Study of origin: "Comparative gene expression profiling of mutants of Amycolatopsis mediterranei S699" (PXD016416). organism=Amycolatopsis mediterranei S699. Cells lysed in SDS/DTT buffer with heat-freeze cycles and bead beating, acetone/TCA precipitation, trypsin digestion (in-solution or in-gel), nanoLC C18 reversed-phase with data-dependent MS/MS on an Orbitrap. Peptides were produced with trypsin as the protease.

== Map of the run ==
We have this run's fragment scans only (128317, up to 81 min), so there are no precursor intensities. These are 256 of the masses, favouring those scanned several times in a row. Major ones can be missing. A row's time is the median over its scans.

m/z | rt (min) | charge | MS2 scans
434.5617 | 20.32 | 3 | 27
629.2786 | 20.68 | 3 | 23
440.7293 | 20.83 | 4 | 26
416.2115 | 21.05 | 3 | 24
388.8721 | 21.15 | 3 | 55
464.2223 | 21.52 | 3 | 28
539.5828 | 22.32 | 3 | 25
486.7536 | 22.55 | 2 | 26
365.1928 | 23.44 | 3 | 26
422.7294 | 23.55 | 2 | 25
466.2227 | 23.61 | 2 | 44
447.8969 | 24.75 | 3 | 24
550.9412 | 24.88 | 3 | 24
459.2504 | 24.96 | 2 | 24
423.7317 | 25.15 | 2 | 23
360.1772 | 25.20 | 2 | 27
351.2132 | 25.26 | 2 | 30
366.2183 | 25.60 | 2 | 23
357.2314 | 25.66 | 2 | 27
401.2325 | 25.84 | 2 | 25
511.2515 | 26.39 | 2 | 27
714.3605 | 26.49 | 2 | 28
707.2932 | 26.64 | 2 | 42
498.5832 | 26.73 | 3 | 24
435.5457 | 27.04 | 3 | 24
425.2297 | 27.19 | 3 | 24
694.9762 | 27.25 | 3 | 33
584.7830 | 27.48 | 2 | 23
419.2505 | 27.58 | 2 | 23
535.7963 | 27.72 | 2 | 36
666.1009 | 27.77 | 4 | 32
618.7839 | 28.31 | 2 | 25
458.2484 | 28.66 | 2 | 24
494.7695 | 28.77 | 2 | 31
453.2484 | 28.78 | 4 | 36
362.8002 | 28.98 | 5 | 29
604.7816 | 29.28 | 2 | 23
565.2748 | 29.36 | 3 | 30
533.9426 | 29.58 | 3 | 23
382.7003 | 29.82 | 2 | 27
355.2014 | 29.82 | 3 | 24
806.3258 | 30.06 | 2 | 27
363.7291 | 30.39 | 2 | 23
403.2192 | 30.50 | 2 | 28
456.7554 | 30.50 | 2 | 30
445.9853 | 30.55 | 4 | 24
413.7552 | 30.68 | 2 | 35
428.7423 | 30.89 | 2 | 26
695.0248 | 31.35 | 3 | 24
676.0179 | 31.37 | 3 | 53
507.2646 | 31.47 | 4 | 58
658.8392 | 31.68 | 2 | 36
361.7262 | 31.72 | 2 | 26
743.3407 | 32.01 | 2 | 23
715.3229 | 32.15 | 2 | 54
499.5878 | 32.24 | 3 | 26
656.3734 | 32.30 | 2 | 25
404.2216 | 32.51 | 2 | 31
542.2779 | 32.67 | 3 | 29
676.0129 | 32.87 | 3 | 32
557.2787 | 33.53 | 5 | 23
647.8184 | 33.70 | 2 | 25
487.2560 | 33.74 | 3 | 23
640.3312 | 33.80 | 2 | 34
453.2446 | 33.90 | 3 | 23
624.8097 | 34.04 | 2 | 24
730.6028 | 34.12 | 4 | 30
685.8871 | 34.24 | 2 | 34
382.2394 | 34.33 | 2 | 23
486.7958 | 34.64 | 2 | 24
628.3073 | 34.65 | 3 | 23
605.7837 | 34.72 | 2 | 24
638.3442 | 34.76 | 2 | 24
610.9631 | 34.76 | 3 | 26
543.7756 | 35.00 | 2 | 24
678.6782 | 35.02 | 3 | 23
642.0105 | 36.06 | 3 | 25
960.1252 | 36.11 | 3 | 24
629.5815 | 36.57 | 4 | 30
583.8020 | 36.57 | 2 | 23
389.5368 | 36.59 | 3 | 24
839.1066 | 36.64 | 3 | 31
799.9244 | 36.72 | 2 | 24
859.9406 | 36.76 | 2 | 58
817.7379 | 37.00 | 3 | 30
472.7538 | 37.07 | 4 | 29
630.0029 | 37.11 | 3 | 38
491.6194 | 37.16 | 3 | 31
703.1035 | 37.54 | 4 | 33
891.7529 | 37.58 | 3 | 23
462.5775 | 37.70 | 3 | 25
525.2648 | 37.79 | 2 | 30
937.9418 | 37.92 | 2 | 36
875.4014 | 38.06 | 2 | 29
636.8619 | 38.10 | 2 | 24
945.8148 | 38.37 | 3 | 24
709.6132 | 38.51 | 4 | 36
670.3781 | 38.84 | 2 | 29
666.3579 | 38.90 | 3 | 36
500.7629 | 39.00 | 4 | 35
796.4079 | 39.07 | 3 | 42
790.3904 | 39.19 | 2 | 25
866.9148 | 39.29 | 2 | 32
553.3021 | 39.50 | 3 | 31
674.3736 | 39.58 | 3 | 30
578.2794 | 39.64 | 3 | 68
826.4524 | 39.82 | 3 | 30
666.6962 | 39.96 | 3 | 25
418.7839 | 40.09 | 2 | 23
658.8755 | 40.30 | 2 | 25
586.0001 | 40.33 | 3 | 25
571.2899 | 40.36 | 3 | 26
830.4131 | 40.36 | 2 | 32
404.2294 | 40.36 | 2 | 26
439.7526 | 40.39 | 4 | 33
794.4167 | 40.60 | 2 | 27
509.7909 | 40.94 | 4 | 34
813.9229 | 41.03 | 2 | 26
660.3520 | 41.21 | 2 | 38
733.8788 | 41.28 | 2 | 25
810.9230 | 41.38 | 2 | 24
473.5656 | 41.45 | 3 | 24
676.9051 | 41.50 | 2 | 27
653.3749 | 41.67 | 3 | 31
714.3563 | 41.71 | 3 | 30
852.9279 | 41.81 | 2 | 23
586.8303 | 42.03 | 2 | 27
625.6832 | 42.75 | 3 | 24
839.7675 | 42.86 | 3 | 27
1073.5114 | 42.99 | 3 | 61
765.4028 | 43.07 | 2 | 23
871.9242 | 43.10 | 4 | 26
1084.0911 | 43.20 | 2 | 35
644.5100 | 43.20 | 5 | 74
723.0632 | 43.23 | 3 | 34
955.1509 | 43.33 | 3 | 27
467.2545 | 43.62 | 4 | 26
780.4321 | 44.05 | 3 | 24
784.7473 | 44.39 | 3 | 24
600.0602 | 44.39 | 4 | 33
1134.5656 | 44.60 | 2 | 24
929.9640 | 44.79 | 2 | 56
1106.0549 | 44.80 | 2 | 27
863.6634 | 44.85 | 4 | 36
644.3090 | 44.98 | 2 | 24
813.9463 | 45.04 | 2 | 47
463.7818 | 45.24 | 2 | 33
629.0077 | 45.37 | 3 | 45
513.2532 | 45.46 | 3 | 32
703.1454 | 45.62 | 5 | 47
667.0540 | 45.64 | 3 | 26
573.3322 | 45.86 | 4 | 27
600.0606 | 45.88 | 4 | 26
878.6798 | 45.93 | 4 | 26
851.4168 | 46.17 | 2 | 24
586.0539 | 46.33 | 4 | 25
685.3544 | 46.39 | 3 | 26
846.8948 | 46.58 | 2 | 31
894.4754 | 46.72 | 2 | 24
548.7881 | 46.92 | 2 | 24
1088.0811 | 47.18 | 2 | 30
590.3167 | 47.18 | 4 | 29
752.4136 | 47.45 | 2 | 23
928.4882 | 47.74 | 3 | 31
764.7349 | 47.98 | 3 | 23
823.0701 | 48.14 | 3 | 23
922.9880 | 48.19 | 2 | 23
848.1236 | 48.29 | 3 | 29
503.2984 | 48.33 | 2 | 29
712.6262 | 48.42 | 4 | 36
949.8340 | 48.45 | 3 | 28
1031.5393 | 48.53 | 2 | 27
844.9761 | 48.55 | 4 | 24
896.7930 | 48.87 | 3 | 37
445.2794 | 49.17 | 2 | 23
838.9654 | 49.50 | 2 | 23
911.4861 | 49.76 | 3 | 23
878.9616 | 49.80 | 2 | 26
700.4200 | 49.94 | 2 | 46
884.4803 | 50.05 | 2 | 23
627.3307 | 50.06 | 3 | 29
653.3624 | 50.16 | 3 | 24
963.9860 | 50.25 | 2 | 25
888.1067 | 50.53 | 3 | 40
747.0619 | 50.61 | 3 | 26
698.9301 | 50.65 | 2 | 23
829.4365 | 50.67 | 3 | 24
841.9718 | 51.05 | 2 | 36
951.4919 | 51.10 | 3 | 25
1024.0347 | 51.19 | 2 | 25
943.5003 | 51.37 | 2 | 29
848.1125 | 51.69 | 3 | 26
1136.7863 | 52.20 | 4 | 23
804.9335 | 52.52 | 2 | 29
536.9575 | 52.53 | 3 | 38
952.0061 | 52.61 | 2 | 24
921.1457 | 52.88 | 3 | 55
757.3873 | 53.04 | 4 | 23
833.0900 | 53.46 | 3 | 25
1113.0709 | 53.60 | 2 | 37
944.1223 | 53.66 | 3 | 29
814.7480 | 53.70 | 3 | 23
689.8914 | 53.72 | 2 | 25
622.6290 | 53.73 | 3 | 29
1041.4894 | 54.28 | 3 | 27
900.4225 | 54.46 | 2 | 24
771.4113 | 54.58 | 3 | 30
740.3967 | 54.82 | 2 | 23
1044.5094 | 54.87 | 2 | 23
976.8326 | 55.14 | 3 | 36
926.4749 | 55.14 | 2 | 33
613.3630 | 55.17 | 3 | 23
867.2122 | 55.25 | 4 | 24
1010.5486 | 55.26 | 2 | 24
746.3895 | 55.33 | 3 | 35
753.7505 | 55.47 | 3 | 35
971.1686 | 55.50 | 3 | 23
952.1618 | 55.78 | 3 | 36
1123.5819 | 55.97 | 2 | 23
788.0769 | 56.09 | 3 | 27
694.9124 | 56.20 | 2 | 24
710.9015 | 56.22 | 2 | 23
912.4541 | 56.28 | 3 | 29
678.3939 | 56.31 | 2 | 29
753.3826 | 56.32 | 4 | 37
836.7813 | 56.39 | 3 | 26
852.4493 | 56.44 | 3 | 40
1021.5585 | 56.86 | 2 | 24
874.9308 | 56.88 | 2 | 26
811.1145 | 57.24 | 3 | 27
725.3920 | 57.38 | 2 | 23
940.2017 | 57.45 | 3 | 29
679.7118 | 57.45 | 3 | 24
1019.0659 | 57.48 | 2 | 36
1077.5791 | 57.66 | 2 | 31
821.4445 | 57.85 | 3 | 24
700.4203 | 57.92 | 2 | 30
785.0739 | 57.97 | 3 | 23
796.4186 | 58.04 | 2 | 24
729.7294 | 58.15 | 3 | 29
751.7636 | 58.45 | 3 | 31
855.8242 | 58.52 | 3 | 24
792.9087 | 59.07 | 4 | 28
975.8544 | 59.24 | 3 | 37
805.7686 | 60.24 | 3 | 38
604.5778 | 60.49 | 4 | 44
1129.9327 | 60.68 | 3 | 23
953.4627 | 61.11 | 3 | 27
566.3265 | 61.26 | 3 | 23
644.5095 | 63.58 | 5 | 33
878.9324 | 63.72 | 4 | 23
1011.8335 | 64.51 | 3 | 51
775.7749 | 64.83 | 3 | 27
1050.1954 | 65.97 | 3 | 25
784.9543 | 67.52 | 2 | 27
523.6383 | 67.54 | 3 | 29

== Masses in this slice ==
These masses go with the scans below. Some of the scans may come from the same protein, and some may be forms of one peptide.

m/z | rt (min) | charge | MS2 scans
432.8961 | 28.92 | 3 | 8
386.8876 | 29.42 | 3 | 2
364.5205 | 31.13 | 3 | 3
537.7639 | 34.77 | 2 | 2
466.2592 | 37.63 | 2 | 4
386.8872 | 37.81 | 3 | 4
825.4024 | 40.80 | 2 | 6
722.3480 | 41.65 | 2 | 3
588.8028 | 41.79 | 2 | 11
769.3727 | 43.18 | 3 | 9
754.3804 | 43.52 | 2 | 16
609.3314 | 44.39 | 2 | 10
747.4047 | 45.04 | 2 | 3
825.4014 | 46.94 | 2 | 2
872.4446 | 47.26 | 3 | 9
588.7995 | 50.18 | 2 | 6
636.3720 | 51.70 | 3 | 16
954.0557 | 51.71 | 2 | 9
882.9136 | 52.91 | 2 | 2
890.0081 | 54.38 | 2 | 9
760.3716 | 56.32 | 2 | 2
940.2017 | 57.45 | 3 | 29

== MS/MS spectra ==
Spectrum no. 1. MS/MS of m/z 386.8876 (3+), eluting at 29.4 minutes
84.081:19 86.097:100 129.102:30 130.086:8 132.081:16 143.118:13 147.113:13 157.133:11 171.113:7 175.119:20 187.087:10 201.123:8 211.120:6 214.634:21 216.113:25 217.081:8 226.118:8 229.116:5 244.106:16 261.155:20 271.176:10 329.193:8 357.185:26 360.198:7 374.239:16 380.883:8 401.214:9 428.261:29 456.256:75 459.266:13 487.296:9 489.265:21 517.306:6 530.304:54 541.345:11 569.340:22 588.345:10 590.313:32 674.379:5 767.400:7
Peak assignments:
* 84.081 = immonium K-NH3
* 86.097 = immonium L/I
* 129.102 = y1-H2O
* 130.086 = y1-NH3
* 147.113 = y1
* 201.123 = internal EV-CO
* 211.120 = b2-NH3
* 217.081 = internal TD
* 229.116 = internal EV
* 261.155 = y2
* 329.193 = a3
* 357.185 = b3
* 374.239 = y3
* 380.883 = precursor-H2O(3+)
* 428.261 = a4
* 456.256 = b4
* 489.265 = y4
* 541.345 = a5
* 569.340 = b5
* 590.313 = y5
* 767.400 = b7-H2O
Proposed sequence: AREVLTDLNK (confident, 99%)

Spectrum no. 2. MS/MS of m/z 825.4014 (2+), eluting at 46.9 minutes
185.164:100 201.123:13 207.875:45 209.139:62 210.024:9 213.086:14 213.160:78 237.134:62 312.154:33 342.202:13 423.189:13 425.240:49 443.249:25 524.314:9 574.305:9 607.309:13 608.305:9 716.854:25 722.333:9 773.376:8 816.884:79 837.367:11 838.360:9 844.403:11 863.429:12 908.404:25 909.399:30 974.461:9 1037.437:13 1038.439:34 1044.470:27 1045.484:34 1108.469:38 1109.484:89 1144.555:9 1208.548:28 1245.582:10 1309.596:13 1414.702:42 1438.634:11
Peak assignments:
* 185.164 = a2
* 201.123 = internal TV
* 213.160 = b2
* 342.202 = b3
* 423.189 = y3
* 425.240 = b4-H2O
* 443.249 = b4
* 524.314 = b5-H2O
* 607.309 = y5
* 722.333 = y6
* 816.884 = precursor-NH3(2+)
* 837.367 = y7
* 844.403 = y8-CH4SO
* 908.404 = y8
* 1037.437 = y9
* 1108.469 = y10
Proposed sequence: LVETVAEADDALM[+15.9949]EK (confident, 99%)

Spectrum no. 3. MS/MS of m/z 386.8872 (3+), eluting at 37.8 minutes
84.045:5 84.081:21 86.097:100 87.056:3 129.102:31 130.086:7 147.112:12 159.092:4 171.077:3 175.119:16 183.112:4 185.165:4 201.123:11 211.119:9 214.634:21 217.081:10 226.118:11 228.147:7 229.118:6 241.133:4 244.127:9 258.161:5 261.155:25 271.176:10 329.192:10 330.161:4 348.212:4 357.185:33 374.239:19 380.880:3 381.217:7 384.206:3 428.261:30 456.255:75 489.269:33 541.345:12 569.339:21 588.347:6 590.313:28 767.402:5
Same precursor as scan 1, but 8 min later. Recurring here: that scan's b3, b4, b5, y1, y2, y3, y4 and y5.
Peak assignments:
* 84.045 = immonium E-H2O
* 84.081 = immonium K-NH3
* 86.097 = immonium L/I
* 87.056 = immonium N
* 129.102 = y1-H2O
* 130.086 = y1-NH3
* 147.112 = y1
* 201.123 = internal EV-CO
* 211.119 = b2-NH3
* 217.081 = internal TD
* 228.147 = b2
* 229.118 = internal EV
* 244.127 = y2-NH3
* 261.155 = y2
* 329.192 = a3
* 357.185 = b3
* 374.239 = y3
* 380.880 = precursor-H2O(3+)
* 384.206 = b7-H2O(2+)
* 428.261 = a4
* 456.255 = b4
* 489.269 = y4
* 541.345 = a5
* 569.339 = b5
* 590.313 = y5
* 767.402 = b7-H2O
Proposed sequence: AREVLTDLNK (confident, 99%)

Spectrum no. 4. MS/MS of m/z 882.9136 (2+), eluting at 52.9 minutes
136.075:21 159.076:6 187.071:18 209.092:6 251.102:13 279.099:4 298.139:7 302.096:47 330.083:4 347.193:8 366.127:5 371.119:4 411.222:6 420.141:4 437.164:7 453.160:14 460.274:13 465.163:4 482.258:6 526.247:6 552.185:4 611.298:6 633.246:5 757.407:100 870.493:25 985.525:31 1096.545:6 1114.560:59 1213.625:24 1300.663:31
Peak assignments:
* 136.075 = immonium Y
* 159.076 = a2
* 187.071 = b2
* 251.102 = internal YS
* 279.099 = internal DY
* 298.139 = internal PAE
* 302.096 = b3
* 347.193 = y3
* 366.127 = internal DYS
* 411.222 = internal IPAE
* 437.164 = a4
* 460.274 = y4
* 465.163 = b4
* 482.258 = internal PAELA
* 552.185 = b5
* 611.298 = internal PAELAE
* 633.246 = b6-H2O
* 757.407 = y7
* 870.493 = y8
* 985.525 = y9
* 1096.545 = y10-H2O
* 1114.560 = y10
* 1213.625 = y11
* 1300.663 = y12
Proposed sequence: GEDYSVEDIPAELAEK (confident, 99%)

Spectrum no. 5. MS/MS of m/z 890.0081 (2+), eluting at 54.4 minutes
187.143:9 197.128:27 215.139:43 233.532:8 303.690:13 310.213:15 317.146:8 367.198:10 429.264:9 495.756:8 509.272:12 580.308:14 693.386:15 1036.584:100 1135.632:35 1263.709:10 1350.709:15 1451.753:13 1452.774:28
Peak assignments:
* 187.143 = a2
* 197.128 = b2-H2O
* 215.139 = b2
* 310.213 = b3-H2O
* 317.146 = internal TSQ
* 429.264 = b4
* 509.272 = y5
* 580.308 = y6
* 693.386 = y7
* 1036.584 = y10
* 1135.632 = y11
* 1263.709 = y12
Proposed sequence: LTITSQVFPVLAGSAFK (confident, 99%)

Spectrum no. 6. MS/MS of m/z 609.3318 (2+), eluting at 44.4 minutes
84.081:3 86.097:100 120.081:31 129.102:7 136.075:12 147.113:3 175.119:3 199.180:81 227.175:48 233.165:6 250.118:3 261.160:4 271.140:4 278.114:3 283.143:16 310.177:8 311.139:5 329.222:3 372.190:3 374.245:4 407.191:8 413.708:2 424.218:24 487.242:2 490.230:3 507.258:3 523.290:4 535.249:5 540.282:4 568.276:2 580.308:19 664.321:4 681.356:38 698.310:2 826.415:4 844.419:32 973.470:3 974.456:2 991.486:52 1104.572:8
Peak assignments:
* 84.081 = immonium K-NH3
* 86.097 = immonium L/I
* 120.081 = immonium F
* 129.102 = y1-H2O
* 136.075 = immonium Y
* 147.113 = y1
* 199.180 = a2
* 227.175 = b2
* 233.165 = internal LF-CO
* 250.118 = internal NY-CO
* 261.160 = internal LF
* 271.140 = internal GVN
* 278.114 = internal NY
* 283.143 = internal FY-CO
* 310.177 = y2
* 311.139 = internal FY
* 372.190 = internal TGVN
* 374.245 = b3
* 407.191 = y3-NH3
* 413.708 = y7-H2O(2+)
* 424.218 = y3
* 487.242 = y8-H2O(2+)
* 523.290 = y4
* 580.308 = y5
* 681.356 = y6
* 826.415 = y7-H2O
* 844.419 = y7
* 973.470 = y8-H2O
* 974.456 = y8-NH3
* 991.486 = y8
* 1104.572 = y9
Proposed sequence: ILFYTGVNYK (confident, 99%)

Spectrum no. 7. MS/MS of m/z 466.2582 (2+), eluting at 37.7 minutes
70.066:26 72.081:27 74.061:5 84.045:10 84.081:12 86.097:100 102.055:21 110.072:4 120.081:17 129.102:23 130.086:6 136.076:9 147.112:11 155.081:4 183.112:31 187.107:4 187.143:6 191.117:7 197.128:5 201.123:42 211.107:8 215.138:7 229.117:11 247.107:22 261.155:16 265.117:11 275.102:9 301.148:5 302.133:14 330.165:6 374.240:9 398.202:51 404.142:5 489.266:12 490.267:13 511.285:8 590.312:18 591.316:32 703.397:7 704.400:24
Against scan 3, the neutral mass is about 227.14 Da lighter. Recurring here: that scan's y1, y2, y3, y4 and y5. Moved by the same mass: that scan's b4 to 229.117 (b2 here).
Peak assignments:
* 72.081 = immonium V
* 74.061 = immonium T
* 84.045 = immonium E-H2O
* 84.081 = immonium K-NH3
* 86.097 = immonium L/I
* 102.055 = a1
* 129.102 = y1-H2O
* 130.086 = y1-NH3
* 147.112 = y1
* 187.143 = internal LT-CO
* 197.128 = internal LT-H2O
* 201.123 = a2
* 211.107 = b2-H2O
* 215.138 = internal LT
* 229.117 = b2
* 261.155 = y2
* 330.165 = internal LTD
* 374.240 = y3
* 489.266 = y4
* 590.312 = y5
* 703.397 = y6
Proposed sequence: EVLTDLNK (confident, 99%)

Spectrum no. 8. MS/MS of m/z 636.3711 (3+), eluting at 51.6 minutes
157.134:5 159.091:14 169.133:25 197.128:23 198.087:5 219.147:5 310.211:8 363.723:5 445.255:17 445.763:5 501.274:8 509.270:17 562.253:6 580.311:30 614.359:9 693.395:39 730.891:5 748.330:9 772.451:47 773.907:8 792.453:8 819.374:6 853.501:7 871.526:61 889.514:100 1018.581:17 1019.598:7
Against scan 5, this peptide measures about 128.09 Da heavier. Recurring here: that scan's y5, y6 and y7.
Peak assignments:
* 169.133 = internal PV-CO
* 197.128 = internal PV
* 310.211 = internal PVL
* 445.255 = y9(2+)
* 509.270 = y5
* 580.311 = y6
* 693.395 = y7
* 772.451 = b7
* 792.453 = y8
* 853.501 = b8-H2O
* 871.526 = b8
* 889.514 = y9
* 1018.581 = b9
Proposed sequence: KLTITSQVFPVLAGSAFK (fairly confident, 90%)

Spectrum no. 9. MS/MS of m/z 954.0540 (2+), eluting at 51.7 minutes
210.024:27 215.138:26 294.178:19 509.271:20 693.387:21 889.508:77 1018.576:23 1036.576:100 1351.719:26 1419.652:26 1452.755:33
The same neutral mass as scan 8, in a different charge state and at about the same time. The peaks in common include that scan's b9, y5, y7 and y9.
Peak assignments:
* 215.138 = internal LT
* 294.178 = y2
* 509.271 = y5
* 693.387 = y7
* 889.508 = y9
* 1018.576 = b9
* 1036.576 = y10
Proposed sequence: KLTITSQVFPVLAGSAFK (fairly confident, 90%)

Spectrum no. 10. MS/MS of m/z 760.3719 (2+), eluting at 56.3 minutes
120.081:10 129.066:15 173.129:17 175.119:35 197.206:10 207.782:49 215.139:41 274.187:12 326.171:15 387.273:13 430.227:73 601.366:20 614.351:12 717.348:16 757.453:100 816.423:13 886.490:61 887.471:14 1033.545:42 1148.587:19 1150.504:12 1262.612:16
Peak assignments:
* 120.081 = immonium F
* 129.066 = b2
* 175.119 = y1
* 274.187 = y2
* 387.273 = y3
* 601.366 = y5
* 757.453 = y7
* 886.490 = y8
* 1148.587 = y10
Proposed sequence: GAENDFEGVVDLVR (confident, 99%)

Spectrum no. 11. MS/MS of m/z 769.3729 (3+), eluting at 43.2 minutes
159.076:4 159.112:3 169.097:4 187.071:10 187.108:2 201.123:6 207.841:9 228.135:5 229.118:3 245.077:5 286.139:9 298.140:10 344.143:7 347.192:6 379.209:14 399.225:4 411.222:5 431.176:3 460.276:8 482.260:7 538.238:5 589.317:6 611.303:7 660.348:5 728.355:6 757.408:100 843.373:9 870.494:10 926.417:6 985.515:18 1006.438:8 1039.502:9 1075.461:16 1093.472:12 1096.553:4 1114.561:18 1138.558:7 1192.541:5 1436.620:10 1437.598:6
Relative to scan 4, this peptide measures about 541.28 Da heavier. The peaks in common include that scan's b2, y3, y4, y7, y8, y9 and y10. Shifted by that mass: that scan's b3 to 843.373 (b8 here), b4 to 1006.438 (b9 here), b5 to 1093.472 (b10 here).
Peak assignments:
* 159.076 = a2
* 159.112 = internal SV-CO
* 169.097 = internal PA
* 187.071 = b2
* 187.108 = internal SV
* 201.123 = internal EV-CO
* 228.135 = internal VQ
* 229.118 = internal EV
* 245.077 = internal ED
* 286.139 = b3
* 298.140 = internal PAE
* 344.143 = internal VED
* 347.192 = y3
* 379.209 = y7(2+)
* 411.222 = internal IPAE
* 431.176 = internal SVED
* 460.276 = y4
* 482.260 = internal PAELA
* 538.238 = b10-H2O(2+)
* 589.317 = y5
* 611.303 = internal PAELAE
* 660.348 = y6
* 728.355 = b7
* 757.408 = y7
* 843.373 = b8
* 870.494 = y8
* 985.515 = y9
* 1006.438 = b9
* 1075.461 = b10-H2O
* 1093.472 = b10
* 1096.553 = y10-H2O
* 1114.561 = y10
* 1192.541 = b11
* 1436.620 = b13
Proposed sequence: GEVQKGEDYSVEDIPAELAEK (confident, 99%)

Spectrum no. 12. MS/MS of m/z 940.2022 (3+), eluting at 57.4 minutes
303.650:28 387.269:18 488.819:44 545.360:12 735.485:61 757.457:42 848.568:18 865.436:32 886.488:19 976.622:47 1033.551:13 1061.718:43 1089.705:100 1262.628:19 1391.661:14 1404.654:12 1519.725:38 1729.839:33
Relative to scan 10, the neutral mass is about 1298.86 Da heavier. Shared peaks include scan 10's y3, y7 and y8.
Peak assignments:
* 387.269 = y3
* 488.819 = b9(2+)
* 545.360 = b10(2+)
* 735.485 = b7
* 757.457 = y7
* 848.568 = b8
* 865.436 = y16(2+)
* 886.488 = y8
* 976.622 = b9
* 1033.551 = y9
* 1061.718 = a10
* 1089.705 = b10
* 1262.628 = y11
* 1391.661 = y12
* 1519.725 = y14
* 1729.839 = y16
Proposed sequence: LGVRPLVIQLPIGAENDFEGVVDLVR (fairly confident, 90%)

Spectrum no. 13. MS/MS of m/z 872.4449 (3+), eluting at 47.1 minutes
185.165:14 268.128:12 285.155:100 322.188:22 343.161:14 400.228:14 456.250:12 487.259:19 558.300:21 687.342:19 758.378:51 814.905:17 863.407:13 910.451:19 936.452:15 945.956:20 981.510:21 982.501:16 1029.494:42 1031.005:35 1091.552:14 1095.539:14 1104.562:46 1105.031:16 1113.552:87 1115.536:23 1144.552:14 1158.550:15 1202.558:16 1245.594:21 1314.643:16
Peak assignments:
* 185.165 = a2
* 343.161 = internal DGAV
* 456.250 = b5
* 814.905 = y14(2+)
* 863.407 = y15-H2O(2+)
* 945.956 = y16(2+)
* 1029.494 = y8
* 1031.005 = y18(2+)
* 1144.552 = y21(2+)
* 1158.550 = y9
* 1314.643 = y11
Proposed sequence: VLDGAVAVFDGKEGVEPQSEQVWR (fairly confident, 90%)

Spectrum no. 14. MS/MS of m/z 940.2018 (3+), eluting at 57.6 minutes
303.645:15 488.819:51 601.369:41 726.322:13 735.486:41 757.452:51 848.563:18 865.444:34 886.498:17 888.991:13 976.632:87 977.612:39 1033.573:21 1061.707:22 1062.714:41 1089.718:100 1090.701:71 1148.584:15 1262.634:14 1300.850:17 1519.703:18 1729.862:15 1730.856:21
The same precursor as scan 12 and at about the same time. Shared peaks include scan 12's b9(2+), b10, y7, y8, y9, y11, y16 and y16(2+).
Peak assignments:
* 488.819 = b9(2+)
* 601.369 = y5
* 735.486 = b7
* 757.452 = y7
* 848.563 = b8
* 865.444 = y16(2+)
* 886.498 = y8
* 976.632 = b9
* 1033.573 = y9
* 1089.718 = b10
* 1148.584 = y10
* 1262.634 = y11
* 1729.862 = y16
* 1730.856 = y16 13C
Proposed sequence: LGVRPLVIQLPIGAENDFEGVVDLVR (fairly confident, 90%)

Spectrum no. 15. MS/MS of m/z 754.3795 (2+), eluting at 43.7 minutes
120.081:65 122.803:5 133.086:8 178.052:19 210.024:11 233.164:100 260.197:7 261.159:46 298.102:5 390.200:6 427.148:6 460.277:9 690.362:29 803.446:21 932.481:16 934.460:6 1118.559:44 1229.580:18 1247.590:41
Peak assignments:
* 120.081 = immonium F
* 233.164 = a2
* 260.197 = y2
* 261.159 = b2
* 390.200 = b3
* 460.277 = y4
* 690.362 = y6
* 803.446 = y7
* 932.481 = y8
* 1118.559 = y10
* 1229.580 = y11-H2O
* 1247.590 = y11
Proposed sequence: FLEGEELTEAEIK (confident, 99%)

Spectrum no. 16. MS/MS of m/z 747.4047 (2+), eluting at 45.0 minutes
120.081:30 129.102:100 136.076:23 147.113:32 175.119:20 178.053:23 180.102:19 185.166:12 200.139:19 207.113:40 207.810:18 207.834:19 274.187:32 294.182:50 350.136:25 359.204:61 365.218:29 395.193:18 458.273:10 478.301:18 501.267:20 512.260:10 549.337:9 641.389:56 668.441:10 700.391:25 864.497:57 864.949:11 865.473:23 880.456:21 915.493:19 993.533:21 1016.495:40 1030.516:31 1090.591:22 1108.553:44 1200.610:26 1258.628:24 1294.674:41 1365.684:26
Peak assignments:
* 120.081 = immonium F
* 129.102 = y1-H2O
* 147.113 = y1
* 200.139 = b2
* 294.182 = y2
* 365.218 = y3
* 478.301 = y4
* 501.267 = b5
* 549.337 = y5
* 864.497 = y8
* 993.533 = y9
* 1016.495 = b10
* 1108.553 = y10
* 1200.610 = b12
* 1294.674 = y12
* 1365.684 = y13
Proposed sequence: KASVDEPFAALAFK (confident, 99%)

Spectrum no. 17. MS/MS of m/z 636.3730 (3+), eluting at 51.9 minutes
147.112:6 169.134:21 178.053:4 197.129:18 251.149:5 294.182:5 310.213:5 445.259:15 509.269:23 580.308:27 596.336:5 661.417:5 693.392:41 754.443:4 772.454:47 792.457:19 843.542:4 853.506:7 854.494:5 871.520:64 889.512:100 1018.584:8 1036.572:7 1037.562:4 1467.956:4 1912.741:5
The same neutral mass as scan 9, in a different charge state and at about the same time. The peaks in common include scan 9's b9, y2, y5, y7, y9 and y10.
Peak assignments:
* 147.112 = y1
* 169.134 = internal PV-CO
* 197.129 = internal PV
* 294.182 = y2
* 310.213 = internal PVL
* 445.259 = y9(2+)
* 509.269 = y5
* 580.308 = y6
* 693.392 = y7
* 754.443 = b7-H2O
* 772.454 = b7
* 792.457 = y8
* 853.506 = b8-H2O
* 854.494 = b8-NH3
* 871.520 = b8
* 889.512 = y9
* 1018.584 = b9
* 1036.572 = y10
Proposed sequence: KLTITSQVFPVLAGSAFK (confident, 99%)

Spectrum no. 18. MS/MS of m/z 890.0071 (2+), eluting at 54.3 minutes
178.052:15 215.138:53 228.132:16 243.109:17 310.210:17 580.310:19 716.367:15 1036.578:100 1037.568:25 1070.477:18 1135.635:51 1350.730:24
Same precursor as scan 5 and at about the same time. The peaks in common include that scan's b2, y6, y10 and y11.
Peak assignments:
* 215.138 = b2
* 228.132 = internal QV
* 310.210 = b3-H2O
* 580.310 = y6
* 1036.578 = y10
* 1135.635 = y11
* 1350.730 = y13
Proposed sequence: LTITSQVFPVLAGSAFK (fairly confident, 90%)

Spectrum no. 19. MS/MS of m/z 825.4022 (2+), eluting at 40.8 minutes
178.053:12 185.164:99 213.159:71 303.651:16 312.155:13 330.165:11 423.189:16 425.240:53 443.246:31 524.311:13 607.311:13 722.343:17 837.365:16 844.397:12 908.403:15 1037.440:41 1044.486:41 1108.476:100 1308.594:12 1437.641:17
The same precursor as scan 2, but 6 min earlier. The peaks in common include that scan's b4, y3, y5, y6, y7, y8, y9 and y10.
Peak assignments:
* 185.164 = a2
* 213.159 = b2
* 312.155 = internal VET-H2O
* 330.165 = internal VET
* 423.189 = y3
* 425.240 = b4-H2O
* 443.246 = b4
* 524.311 = b5-H2O
* 607.311 = y5
* 722.343 = y6
* 837.365 = y7
* 908.403 = y8
* 1037.440 = y9
* 1044.486 = y10-CH4SO
* 1108.476 = y10
* 1308.594 = y12
* 1437.641 = y13
Proposed sequence: LVETVAEADDALM[+15.9949]EK (confident, 99%)

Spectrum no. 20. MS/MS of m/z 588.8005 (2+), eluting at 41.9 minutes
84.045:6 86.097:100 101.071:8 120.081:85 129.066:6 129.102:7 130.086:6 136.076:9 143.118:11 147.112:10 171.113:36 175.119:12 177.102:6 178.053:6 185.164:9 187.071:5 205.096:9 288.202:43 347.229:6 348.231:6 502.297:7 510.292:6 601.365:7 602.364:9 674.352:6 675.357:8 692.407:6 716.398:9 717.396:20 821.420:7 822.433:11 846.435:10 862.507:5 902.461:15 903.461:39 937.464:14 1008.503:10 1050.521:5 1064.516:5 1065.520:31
Peak assignments:
* 86.097 = immonium L/I
* 120.081 = immonium F
* 129.102 = y1-H2O
* 130.086 = y1-NH3
* 136.076 = immonium Y
* 143.118 = a2
* 147.112 = y1
* 171.113 = b2
* 187.071 = internal AD
* 347.229 = y3
* 510.292 = y4
Proposed sequence: LGADFYYTVK (fairly confident, 90%)
Probably co-isolated: AGFGEDVVDIR (2+, m/z 589.30): b2 129.066, y1 175.119, y2 288.202, y4 502.297, y5 601.365, y6 716.398, y8 902.461

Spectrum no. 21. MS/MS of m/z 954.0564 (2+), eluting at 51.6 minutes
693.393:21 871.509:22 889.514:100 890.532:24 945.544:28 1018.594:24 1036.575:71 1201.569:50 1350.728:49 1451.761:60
Same neutral mass as scan 17, at another charge and at about the same time. Shared peaks include scan 17's b8, b9, y7, y9 and y10.
Peak assignments:
* 693.393 = y7
* 871.509 = b8
* 889.514 = y9
* 945.544 = precursor-NH3(2+)
* 1018.594 = b9
* 1036.575 = y10
* 1350.728 = y13
* 1451.761 = y14
Proposed sequence: KLTITSQVFPVLAGSAFK (fairly confident, 90%)

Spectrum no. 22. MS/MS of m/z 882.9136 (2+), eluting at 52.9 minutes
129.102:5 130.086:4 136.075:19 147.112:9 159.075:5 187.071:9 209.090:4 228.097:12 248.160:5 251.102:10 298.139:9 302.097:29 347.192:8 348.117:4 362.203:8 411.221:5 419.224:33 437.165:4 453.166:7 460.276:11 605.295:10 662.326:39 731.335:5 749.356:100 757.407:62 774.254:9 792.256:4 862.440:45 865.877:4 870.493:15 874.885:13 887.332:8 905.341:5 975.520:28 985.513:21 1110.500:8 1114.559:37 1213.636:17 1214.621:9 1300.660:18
The same precursor as scan 4 and at about the same time. Recurring here: that scan's y3, y4, y7, y8, y9, y10, y11 and y12.
Peak assignments:
* 129.102 = y1-H2O
* 130.086 = y1-NH3
* 136.075 = immonium Y
* 147.112 = y1
* 159.075 = a2
* 187.071 = b2
* 251.102 = internal YS
* 298.139 = internal PAE
* 302.097 = b3
* 347.192 = y3
* 411.221 = internal IPAE
* 460.276 = y4
* 757.407 = y7
* 870.493 = y8
* 985.513 = y9
* 1114.559 = y10
* 1213.636 = y11
* 1300.660 = y12
Proposed sequence: GEDYSVEDIPAELAEK (confident, 99%)

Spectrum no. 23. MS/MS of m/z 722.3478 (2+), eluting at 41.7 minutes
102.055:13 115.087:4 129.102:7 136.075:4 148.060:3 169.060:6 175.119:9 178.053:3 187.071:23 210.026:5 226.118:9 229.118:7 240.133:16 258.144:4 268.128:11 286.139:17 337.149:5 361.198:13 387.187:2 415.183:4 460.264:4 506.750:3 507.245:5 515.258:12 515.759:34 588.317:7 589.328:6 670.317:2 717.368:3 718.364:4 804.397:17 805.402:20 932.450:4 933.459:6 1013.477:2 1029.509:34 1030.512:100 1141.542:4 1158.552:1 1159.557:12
Peak assignments:
* 102.055 = a1
* 169.060 = b2-H2O
* 175.119 = y1
* 187.071 = b2
* 226.118 = internal PQ
* 229.118 = internal VE
* 258.144 = a3
* 268.128 = b3-H2O
* 286.139 = b3
* 361.198 = y2
* 387.187 = a4
* 415.183 = b4
* 460.264 = y3
* 506.750 = y8-NH3(2+)
* 515.258 = y8(2+)
* 717.368 = y5
* 804.397 = y6
* 932.450 = y7
* 1029.509 = y8
* 1158.552 = y9
Proposed sequence: EGVEPQSEQVWR (confident, 99%)

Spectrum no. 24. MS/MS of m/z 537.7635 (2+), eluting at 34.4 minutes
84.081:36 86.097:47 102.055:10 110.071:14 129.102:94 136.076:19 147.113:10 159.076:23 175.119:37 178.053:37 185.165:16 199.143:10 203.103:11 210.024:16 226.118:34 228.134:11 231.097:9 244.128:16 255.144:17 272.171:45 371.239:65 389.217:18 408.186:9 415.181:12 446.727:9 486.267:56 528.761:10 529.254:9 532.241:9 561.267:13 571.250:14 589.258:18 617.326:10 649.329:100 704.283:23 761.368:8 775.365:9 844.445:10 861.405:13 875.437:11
Peak assignments:
* 84.081 = immonium K-NH3
* 136.076 = immonium Y
* 175.119 = y1
* 244.128 = internal DK
* 255.144 = y2-NH3
* 272.171 = y2
* 371.239 = y3
* 389.217 = y6(2+)
* 408.186 = b4-H2O
* 446.727 = y7(2+)
* 486.267 = y4
* 528.761 = precursor-H2O(2+)
* 529.254 = precursor-NH3(2+)
* 561.267 = a5
* 571.250 = b5-H2O
* 589.258 = b5
* 649.329 = y5
* 704.283 = b6
Proposed sequence: [-17.0265]-QADKYDVPR (confident, 99%)

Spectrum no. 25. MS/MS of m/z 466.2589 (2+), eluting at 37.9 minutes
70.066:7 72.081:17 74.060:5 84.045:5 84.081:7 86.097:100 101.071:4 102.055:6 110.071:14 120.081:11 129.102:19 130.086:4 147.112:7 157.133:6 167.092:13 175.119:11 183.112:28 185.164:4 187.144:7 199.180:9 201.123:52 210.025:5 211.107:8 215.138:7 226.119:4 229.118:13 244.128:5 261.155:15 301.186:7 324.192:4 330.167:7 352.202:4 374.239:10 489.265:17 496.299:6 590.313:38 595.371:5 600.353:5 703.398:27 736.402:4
Same precursor as scan 7 and at about the same time. Recurring here: scan 7's b2, y1, y2, y3, y4, y5 and y6.
Peak assignments:
* 72.081 = immonium V
* 74.060 = immonium T
* 84.045 = immonium E-H2O
* 84.081 = immonium K-NH3
* 86.097 = immonium L/I
* 102.055 = a1
* 129.102 = y1-H2O
* 130.086 = y1-NH3
* 147.112 = y1
* 187.144 = internal LT-CO
* 201.123 = a2
* 211.107 = b2-H2O
* 215.138 = internal LT
* 229.118 = b2
* 244.128 = y2-NH3
* 261.155 = y2
* 324.192 = b3-H2O
* 330.167 = internal LTD
* 352.202 = y6(2+)
* 374.239 = y3
* 489.265 = y4
* 590.313 = y5
* 703.398 = y6
Proposed sequence: EVLTDLNK (confident, 99%)

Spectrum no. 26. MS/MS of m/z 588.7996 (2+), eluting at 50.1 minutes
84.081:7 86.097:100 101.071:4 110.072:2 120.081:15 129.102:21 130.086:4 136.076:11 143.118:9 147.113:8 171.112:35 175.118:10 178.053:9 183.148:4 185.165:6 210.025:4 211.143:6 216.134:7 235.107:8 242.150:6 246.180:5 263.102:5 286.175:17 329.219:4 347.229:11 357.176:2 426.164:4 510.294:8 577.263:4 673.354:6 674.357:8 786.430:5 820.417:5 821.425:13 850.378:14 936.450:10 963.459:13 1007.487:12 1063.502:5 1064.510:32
The same precursor as scan 20, but 8 min later. Recurring here: that scan's b2, y1, y3 and y4.
Peak assignments:
* 84.081 = immonium K-NH3
* 86.097 = immonium L/I
* 120.081 = immonium F
* 129.102 = y1-H2O
* 130.086 = y1-NH3
* 136.076 = immonium Y
* 143.118 = a2
* 147.113 = y1
* 171.112 = b2
* 235.107 = internal DF-CO
* 242.150 = b3
* 246.180 = y2
* 263.102 = internal DF
* 329.219 = y3-H2O
* 347.229 = y3
* 357.176 = b4
* 426.164 = internal DFY
* 510.294 = y4
* 673.354 = y5
* 820.417 = y6
* 1063.502 = y9
Proposed sequence: LGADFYYTVK (confident, 99%)

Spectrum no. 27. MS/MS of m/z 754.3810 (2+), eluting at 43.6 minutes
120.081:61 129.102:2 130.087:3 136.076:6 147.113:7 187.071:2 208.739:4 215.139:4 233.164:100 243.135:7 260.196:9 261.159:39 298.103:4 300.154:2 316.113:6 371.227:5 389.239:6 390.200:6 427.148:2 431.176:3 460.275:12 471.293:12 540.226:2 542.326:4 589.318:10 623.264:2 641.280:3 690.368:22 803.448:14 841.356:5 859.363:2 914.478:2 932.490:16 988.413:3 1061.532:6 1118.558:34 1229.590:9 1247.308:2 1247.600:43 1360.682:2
Same precursor as scan 15 and at about the same time. Shared peaks include that scan's b3, y2, y4, y6, y7, y8, y10 and y11.
Peak assignments:
* 120.081 = immonium F
* 129.102 = y1-H2O
* 130.087 = y1-NH3
* 147.113 = y1
* 187.071 = internal EG
* 215.139 = internal LT
* 233.164 = a2
* 243.135 = internal LE
* 260.196 = y2
* 261.159 = b2
* 298.103 = internal EGE-H2O
* 300.154 = internal LEG
* 316.113 = internal EGE
* 371.227 = y3-H2O
* 389.239 = y3
* 390.200 = b3
* 431.176 = internal TEAE
* 460.275 = y4
* 589.318 = y5
* 690.368 = y6
* 803.448 = y7
* 914.478 = y8-H2O
* 932.490 = y8
* 1061.532 = y9
* 1118.558 = y10
* 1229.590 = y11-H2O
* 1247.600 = y11
* 1360.682 = y12
Proposed sequence: FLEGEELTEAEIK (confident, 99%)

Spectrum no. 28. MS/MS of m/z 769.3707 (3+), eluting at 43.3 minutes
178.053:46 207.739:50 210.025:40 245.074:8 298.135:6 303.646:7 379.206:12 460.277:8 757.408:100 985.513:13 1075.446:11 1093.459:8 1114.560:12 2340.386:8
Same precursor as scan 11 and at about the same time. Recurring here: scan 11's b10, y4, y7, y7(2+), y9 and y10.
Peak assignments:
* 245.074 = internal ED
* 379.206 = y7(2+)
* 460.277 = y4
* 757.408 = y7
* 985.513 = y9
* 1093.459 = b10
* 1114.560 = y10
Proposed sequence: GEVQKGEDYSVEDIPAELAEK (fairly confident, 90%)

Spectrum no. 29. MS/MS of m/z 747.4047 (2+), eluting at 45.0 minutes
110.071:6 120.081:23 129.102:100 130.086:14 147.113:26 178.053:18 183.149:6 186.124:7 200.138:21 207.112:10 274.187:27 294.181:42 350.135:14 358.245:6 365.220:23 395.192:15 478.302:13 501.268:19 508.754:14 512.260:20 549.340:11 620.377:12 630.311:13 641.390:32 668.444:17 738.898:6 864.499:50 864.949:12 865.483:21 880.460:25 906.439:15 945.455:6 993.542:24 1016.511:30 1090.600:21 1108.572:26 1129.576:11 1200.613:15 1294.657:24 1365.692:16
Same precursor as scan 16 and at about the same time. Shared peaks include scan 16's y3, y4, y5, y8, y9, y10, y12 and y13.
Peak assignments:
* 120.081 = immonium F
* 129.102 = y1-H2O
* 130.086 = y1-NH3
* 147.113 = y1
* 200.138 = b2
* 294.181 = y2
* 365.220 = y3
* 478.302 = y4
* 501.268 = b5
* 508.754 = b10(2+)
* 549.340 = y5
* 620.377 = y6
* 630.311 = b6
* 738.898 = precursor-NH3(2+)
* 864.499 = y8
* 945.455 = b9
* 993.542 = y9
* 1016.511 = b10
* 1108.572 = y10
* 1129.576 = b11
* 1200.613 = b12
* 1294.657 = y12
* 1365.692 = y13
Proposed sequence: KASVDEPFAALAFK (confident, 99%)

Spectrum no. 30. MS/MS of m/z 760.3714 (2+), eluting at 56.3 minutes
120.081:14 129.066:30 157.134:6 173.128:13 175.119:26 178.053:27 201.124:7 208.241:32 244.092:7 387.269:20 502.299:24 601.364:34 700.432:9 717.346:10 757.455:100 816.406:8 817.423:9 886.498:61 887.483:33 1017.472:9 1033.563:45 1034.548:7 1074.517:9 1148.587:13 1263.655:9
The same precursor as scan 10 and at about the same time. Shared peaks include that scan's b2, y1, y3, y5, y7, y8 and y10.
Peak assignments:
* 120.081 = immonium F
* 129.066 = b2
* 175.119 = y1
* 244.092 = internal EN
* 387.269 = y3
* 502.299 = y4
* 601.364 = y5
* 700.432 = y6
* 757.455 = y7
* 886.498 = y8
* 1033.563 = y9
* 1148.587 = y10
Proposed sequence: GAENDFEGVVDLVR (confident, 99%)

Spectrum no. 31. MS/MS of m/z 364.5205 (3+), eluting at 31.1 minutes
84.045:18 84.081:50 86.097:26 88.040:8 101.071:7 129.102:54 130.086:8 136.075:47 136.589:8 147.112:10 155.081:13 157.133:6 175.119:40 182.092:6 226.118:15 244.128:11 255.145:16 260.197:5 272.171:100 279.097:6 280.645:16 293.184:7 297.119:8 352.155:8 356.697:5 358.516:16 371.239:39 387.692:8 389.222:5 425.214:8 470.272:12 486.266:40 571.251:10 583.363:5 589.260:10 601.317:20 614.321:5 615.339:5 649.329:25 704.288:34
Relative to scan 24, the neutral mass is about 17.03 Da heavier. Recurring here: that scan's y1, y2, y3, y4 and y5.
Peak assignments:
* 84.045 = immonium Q-NH3
* 84.081 = immonium K-NH3
* 88.040 = immonium D
* 101.071 = a1
* 136.075 = immonium Y
* 136.589 = y2(2+)
* 175.119 = y1
* 182.092 = b2-H2O
* 244.128 = internal DK
* 255.145 = y2-NH3
* 272.171 = y2
* 279.097 = internal YD
* 297.119 = b3-H2O
* 352.155 = b6-H2O(2+)
* 358.516 = precursor-H2O(3+)
* 371.239 = y3
* 425.214 = b4-H2O
* 486.266 = y4
* 589.260 = b5-NH3
* 649.329 = y5
* 704.288 = b6-NH3
Proposed sequence: QADKYDVPR (confident, 99%)

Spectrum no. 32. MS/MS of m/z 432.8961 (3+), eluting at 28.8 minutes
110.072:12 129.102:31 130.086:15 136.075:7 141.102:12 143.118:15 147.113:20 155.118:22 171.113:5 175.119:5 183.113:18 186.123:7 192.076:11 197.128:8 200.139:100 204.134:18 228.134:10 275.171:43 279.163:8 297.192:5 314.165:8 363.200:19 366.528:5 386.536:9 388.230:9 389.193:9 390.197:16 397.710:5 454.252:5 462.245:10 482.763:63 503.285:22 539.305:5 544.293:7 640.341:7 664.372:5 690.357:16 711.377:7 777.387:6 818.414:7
Peak assignments:
* 110.072 = immonium H
* 129.102 = y1-H2O
* 130.086 = y1-NH3
* 147.113 = y1
* 186.123 = y2-H2O
* 204.134 = y2
* 275.171 = y3
* 390.197 = y4
* 503.285 = y5
* 640.341 = y6
* 711.377 = y7
Proposed sequence: [+57.0215]-NIGIMAHIDAGK (tentative, 45%) or NIGIM[+57.0215]AHIDAGK (doubtful, 30%)
The peaks do not settle the modification site.

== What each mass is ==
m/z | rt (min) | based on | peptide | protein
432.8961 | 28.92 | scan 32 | [+57.0215]-NIGIMAHIDAGK (only a guess) | fusA, if the peptide is right
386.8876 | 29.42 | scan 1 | AREVLTDLNK | fusA
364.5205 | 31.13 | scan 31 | QADKYDVPR | fusA
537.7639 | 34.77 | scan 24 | [-17.0265]-QADKYDVPR | fusA
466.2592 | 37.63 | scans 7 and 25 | EVLTDLNK | fusA
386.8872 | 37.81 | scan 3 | AREVLTDLNK | fusA
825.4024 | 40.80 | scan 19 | LVETVAEADDALM[+15.9949]EK | fusA
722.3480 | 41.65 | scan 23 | EGVEPQSEQVWR | fusA
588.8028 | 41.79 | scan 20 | LGADFYYTVK | fusA
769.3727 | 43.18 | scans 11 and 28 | GEVQKGEDYSVEDIPAELAEK | fusA
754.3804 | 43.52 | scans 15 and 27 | FLEGEELTEAEIK | fusA
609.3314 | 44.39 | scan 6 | ILFYTGVNYK | fusA
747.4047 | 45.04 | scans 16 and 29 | KASVDEPFAALAFK | fusA
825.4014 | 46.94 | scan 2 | LVETVAEADDALM[+15.9949]EK | fusA
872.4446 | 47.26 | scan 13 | VLDGAVAVFDGKEGVEPQSEQVWR | fusA
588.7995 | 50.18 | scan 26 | LGADFYYTVK | fusA
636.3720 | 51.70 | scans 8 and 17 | KLTITSQVFPVLAGSAFK | fusA
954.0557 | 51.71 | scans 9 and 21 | KLTITSQVFPVLAGSAFK | fusA
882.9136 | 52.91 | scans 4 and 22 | GEDYSVEDIPAELAEK | fusA
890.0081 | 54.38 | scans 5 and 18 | LTITSQVFPVLAGSAFK | fusA
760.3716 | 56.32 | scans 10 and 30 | GAENDFEGVVDLVR | fusA
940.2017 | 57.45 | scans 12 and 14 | LGVRPLVIQLPIGAENDFEGVVDLVR | fusA

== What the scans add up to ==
- Scans 1, 2, 3, 4, 5, 6, 7, 8, 9, 10, 11, 12, 13, 14, 15, 16, 17, 18, 19, 20, 21, 22, 23, 24, 25, 26, 27, 28, 29, 30 and 31: 16 peptides of Elongation factor G (fusA, A0A9R0NRC4). These scans cover residues 2-11, 32-41, 100-132, 142-151, 157-182, 190-210, 218-245, 250-267 and 305-318 of its 699 residues. Scan 32 may belong here too.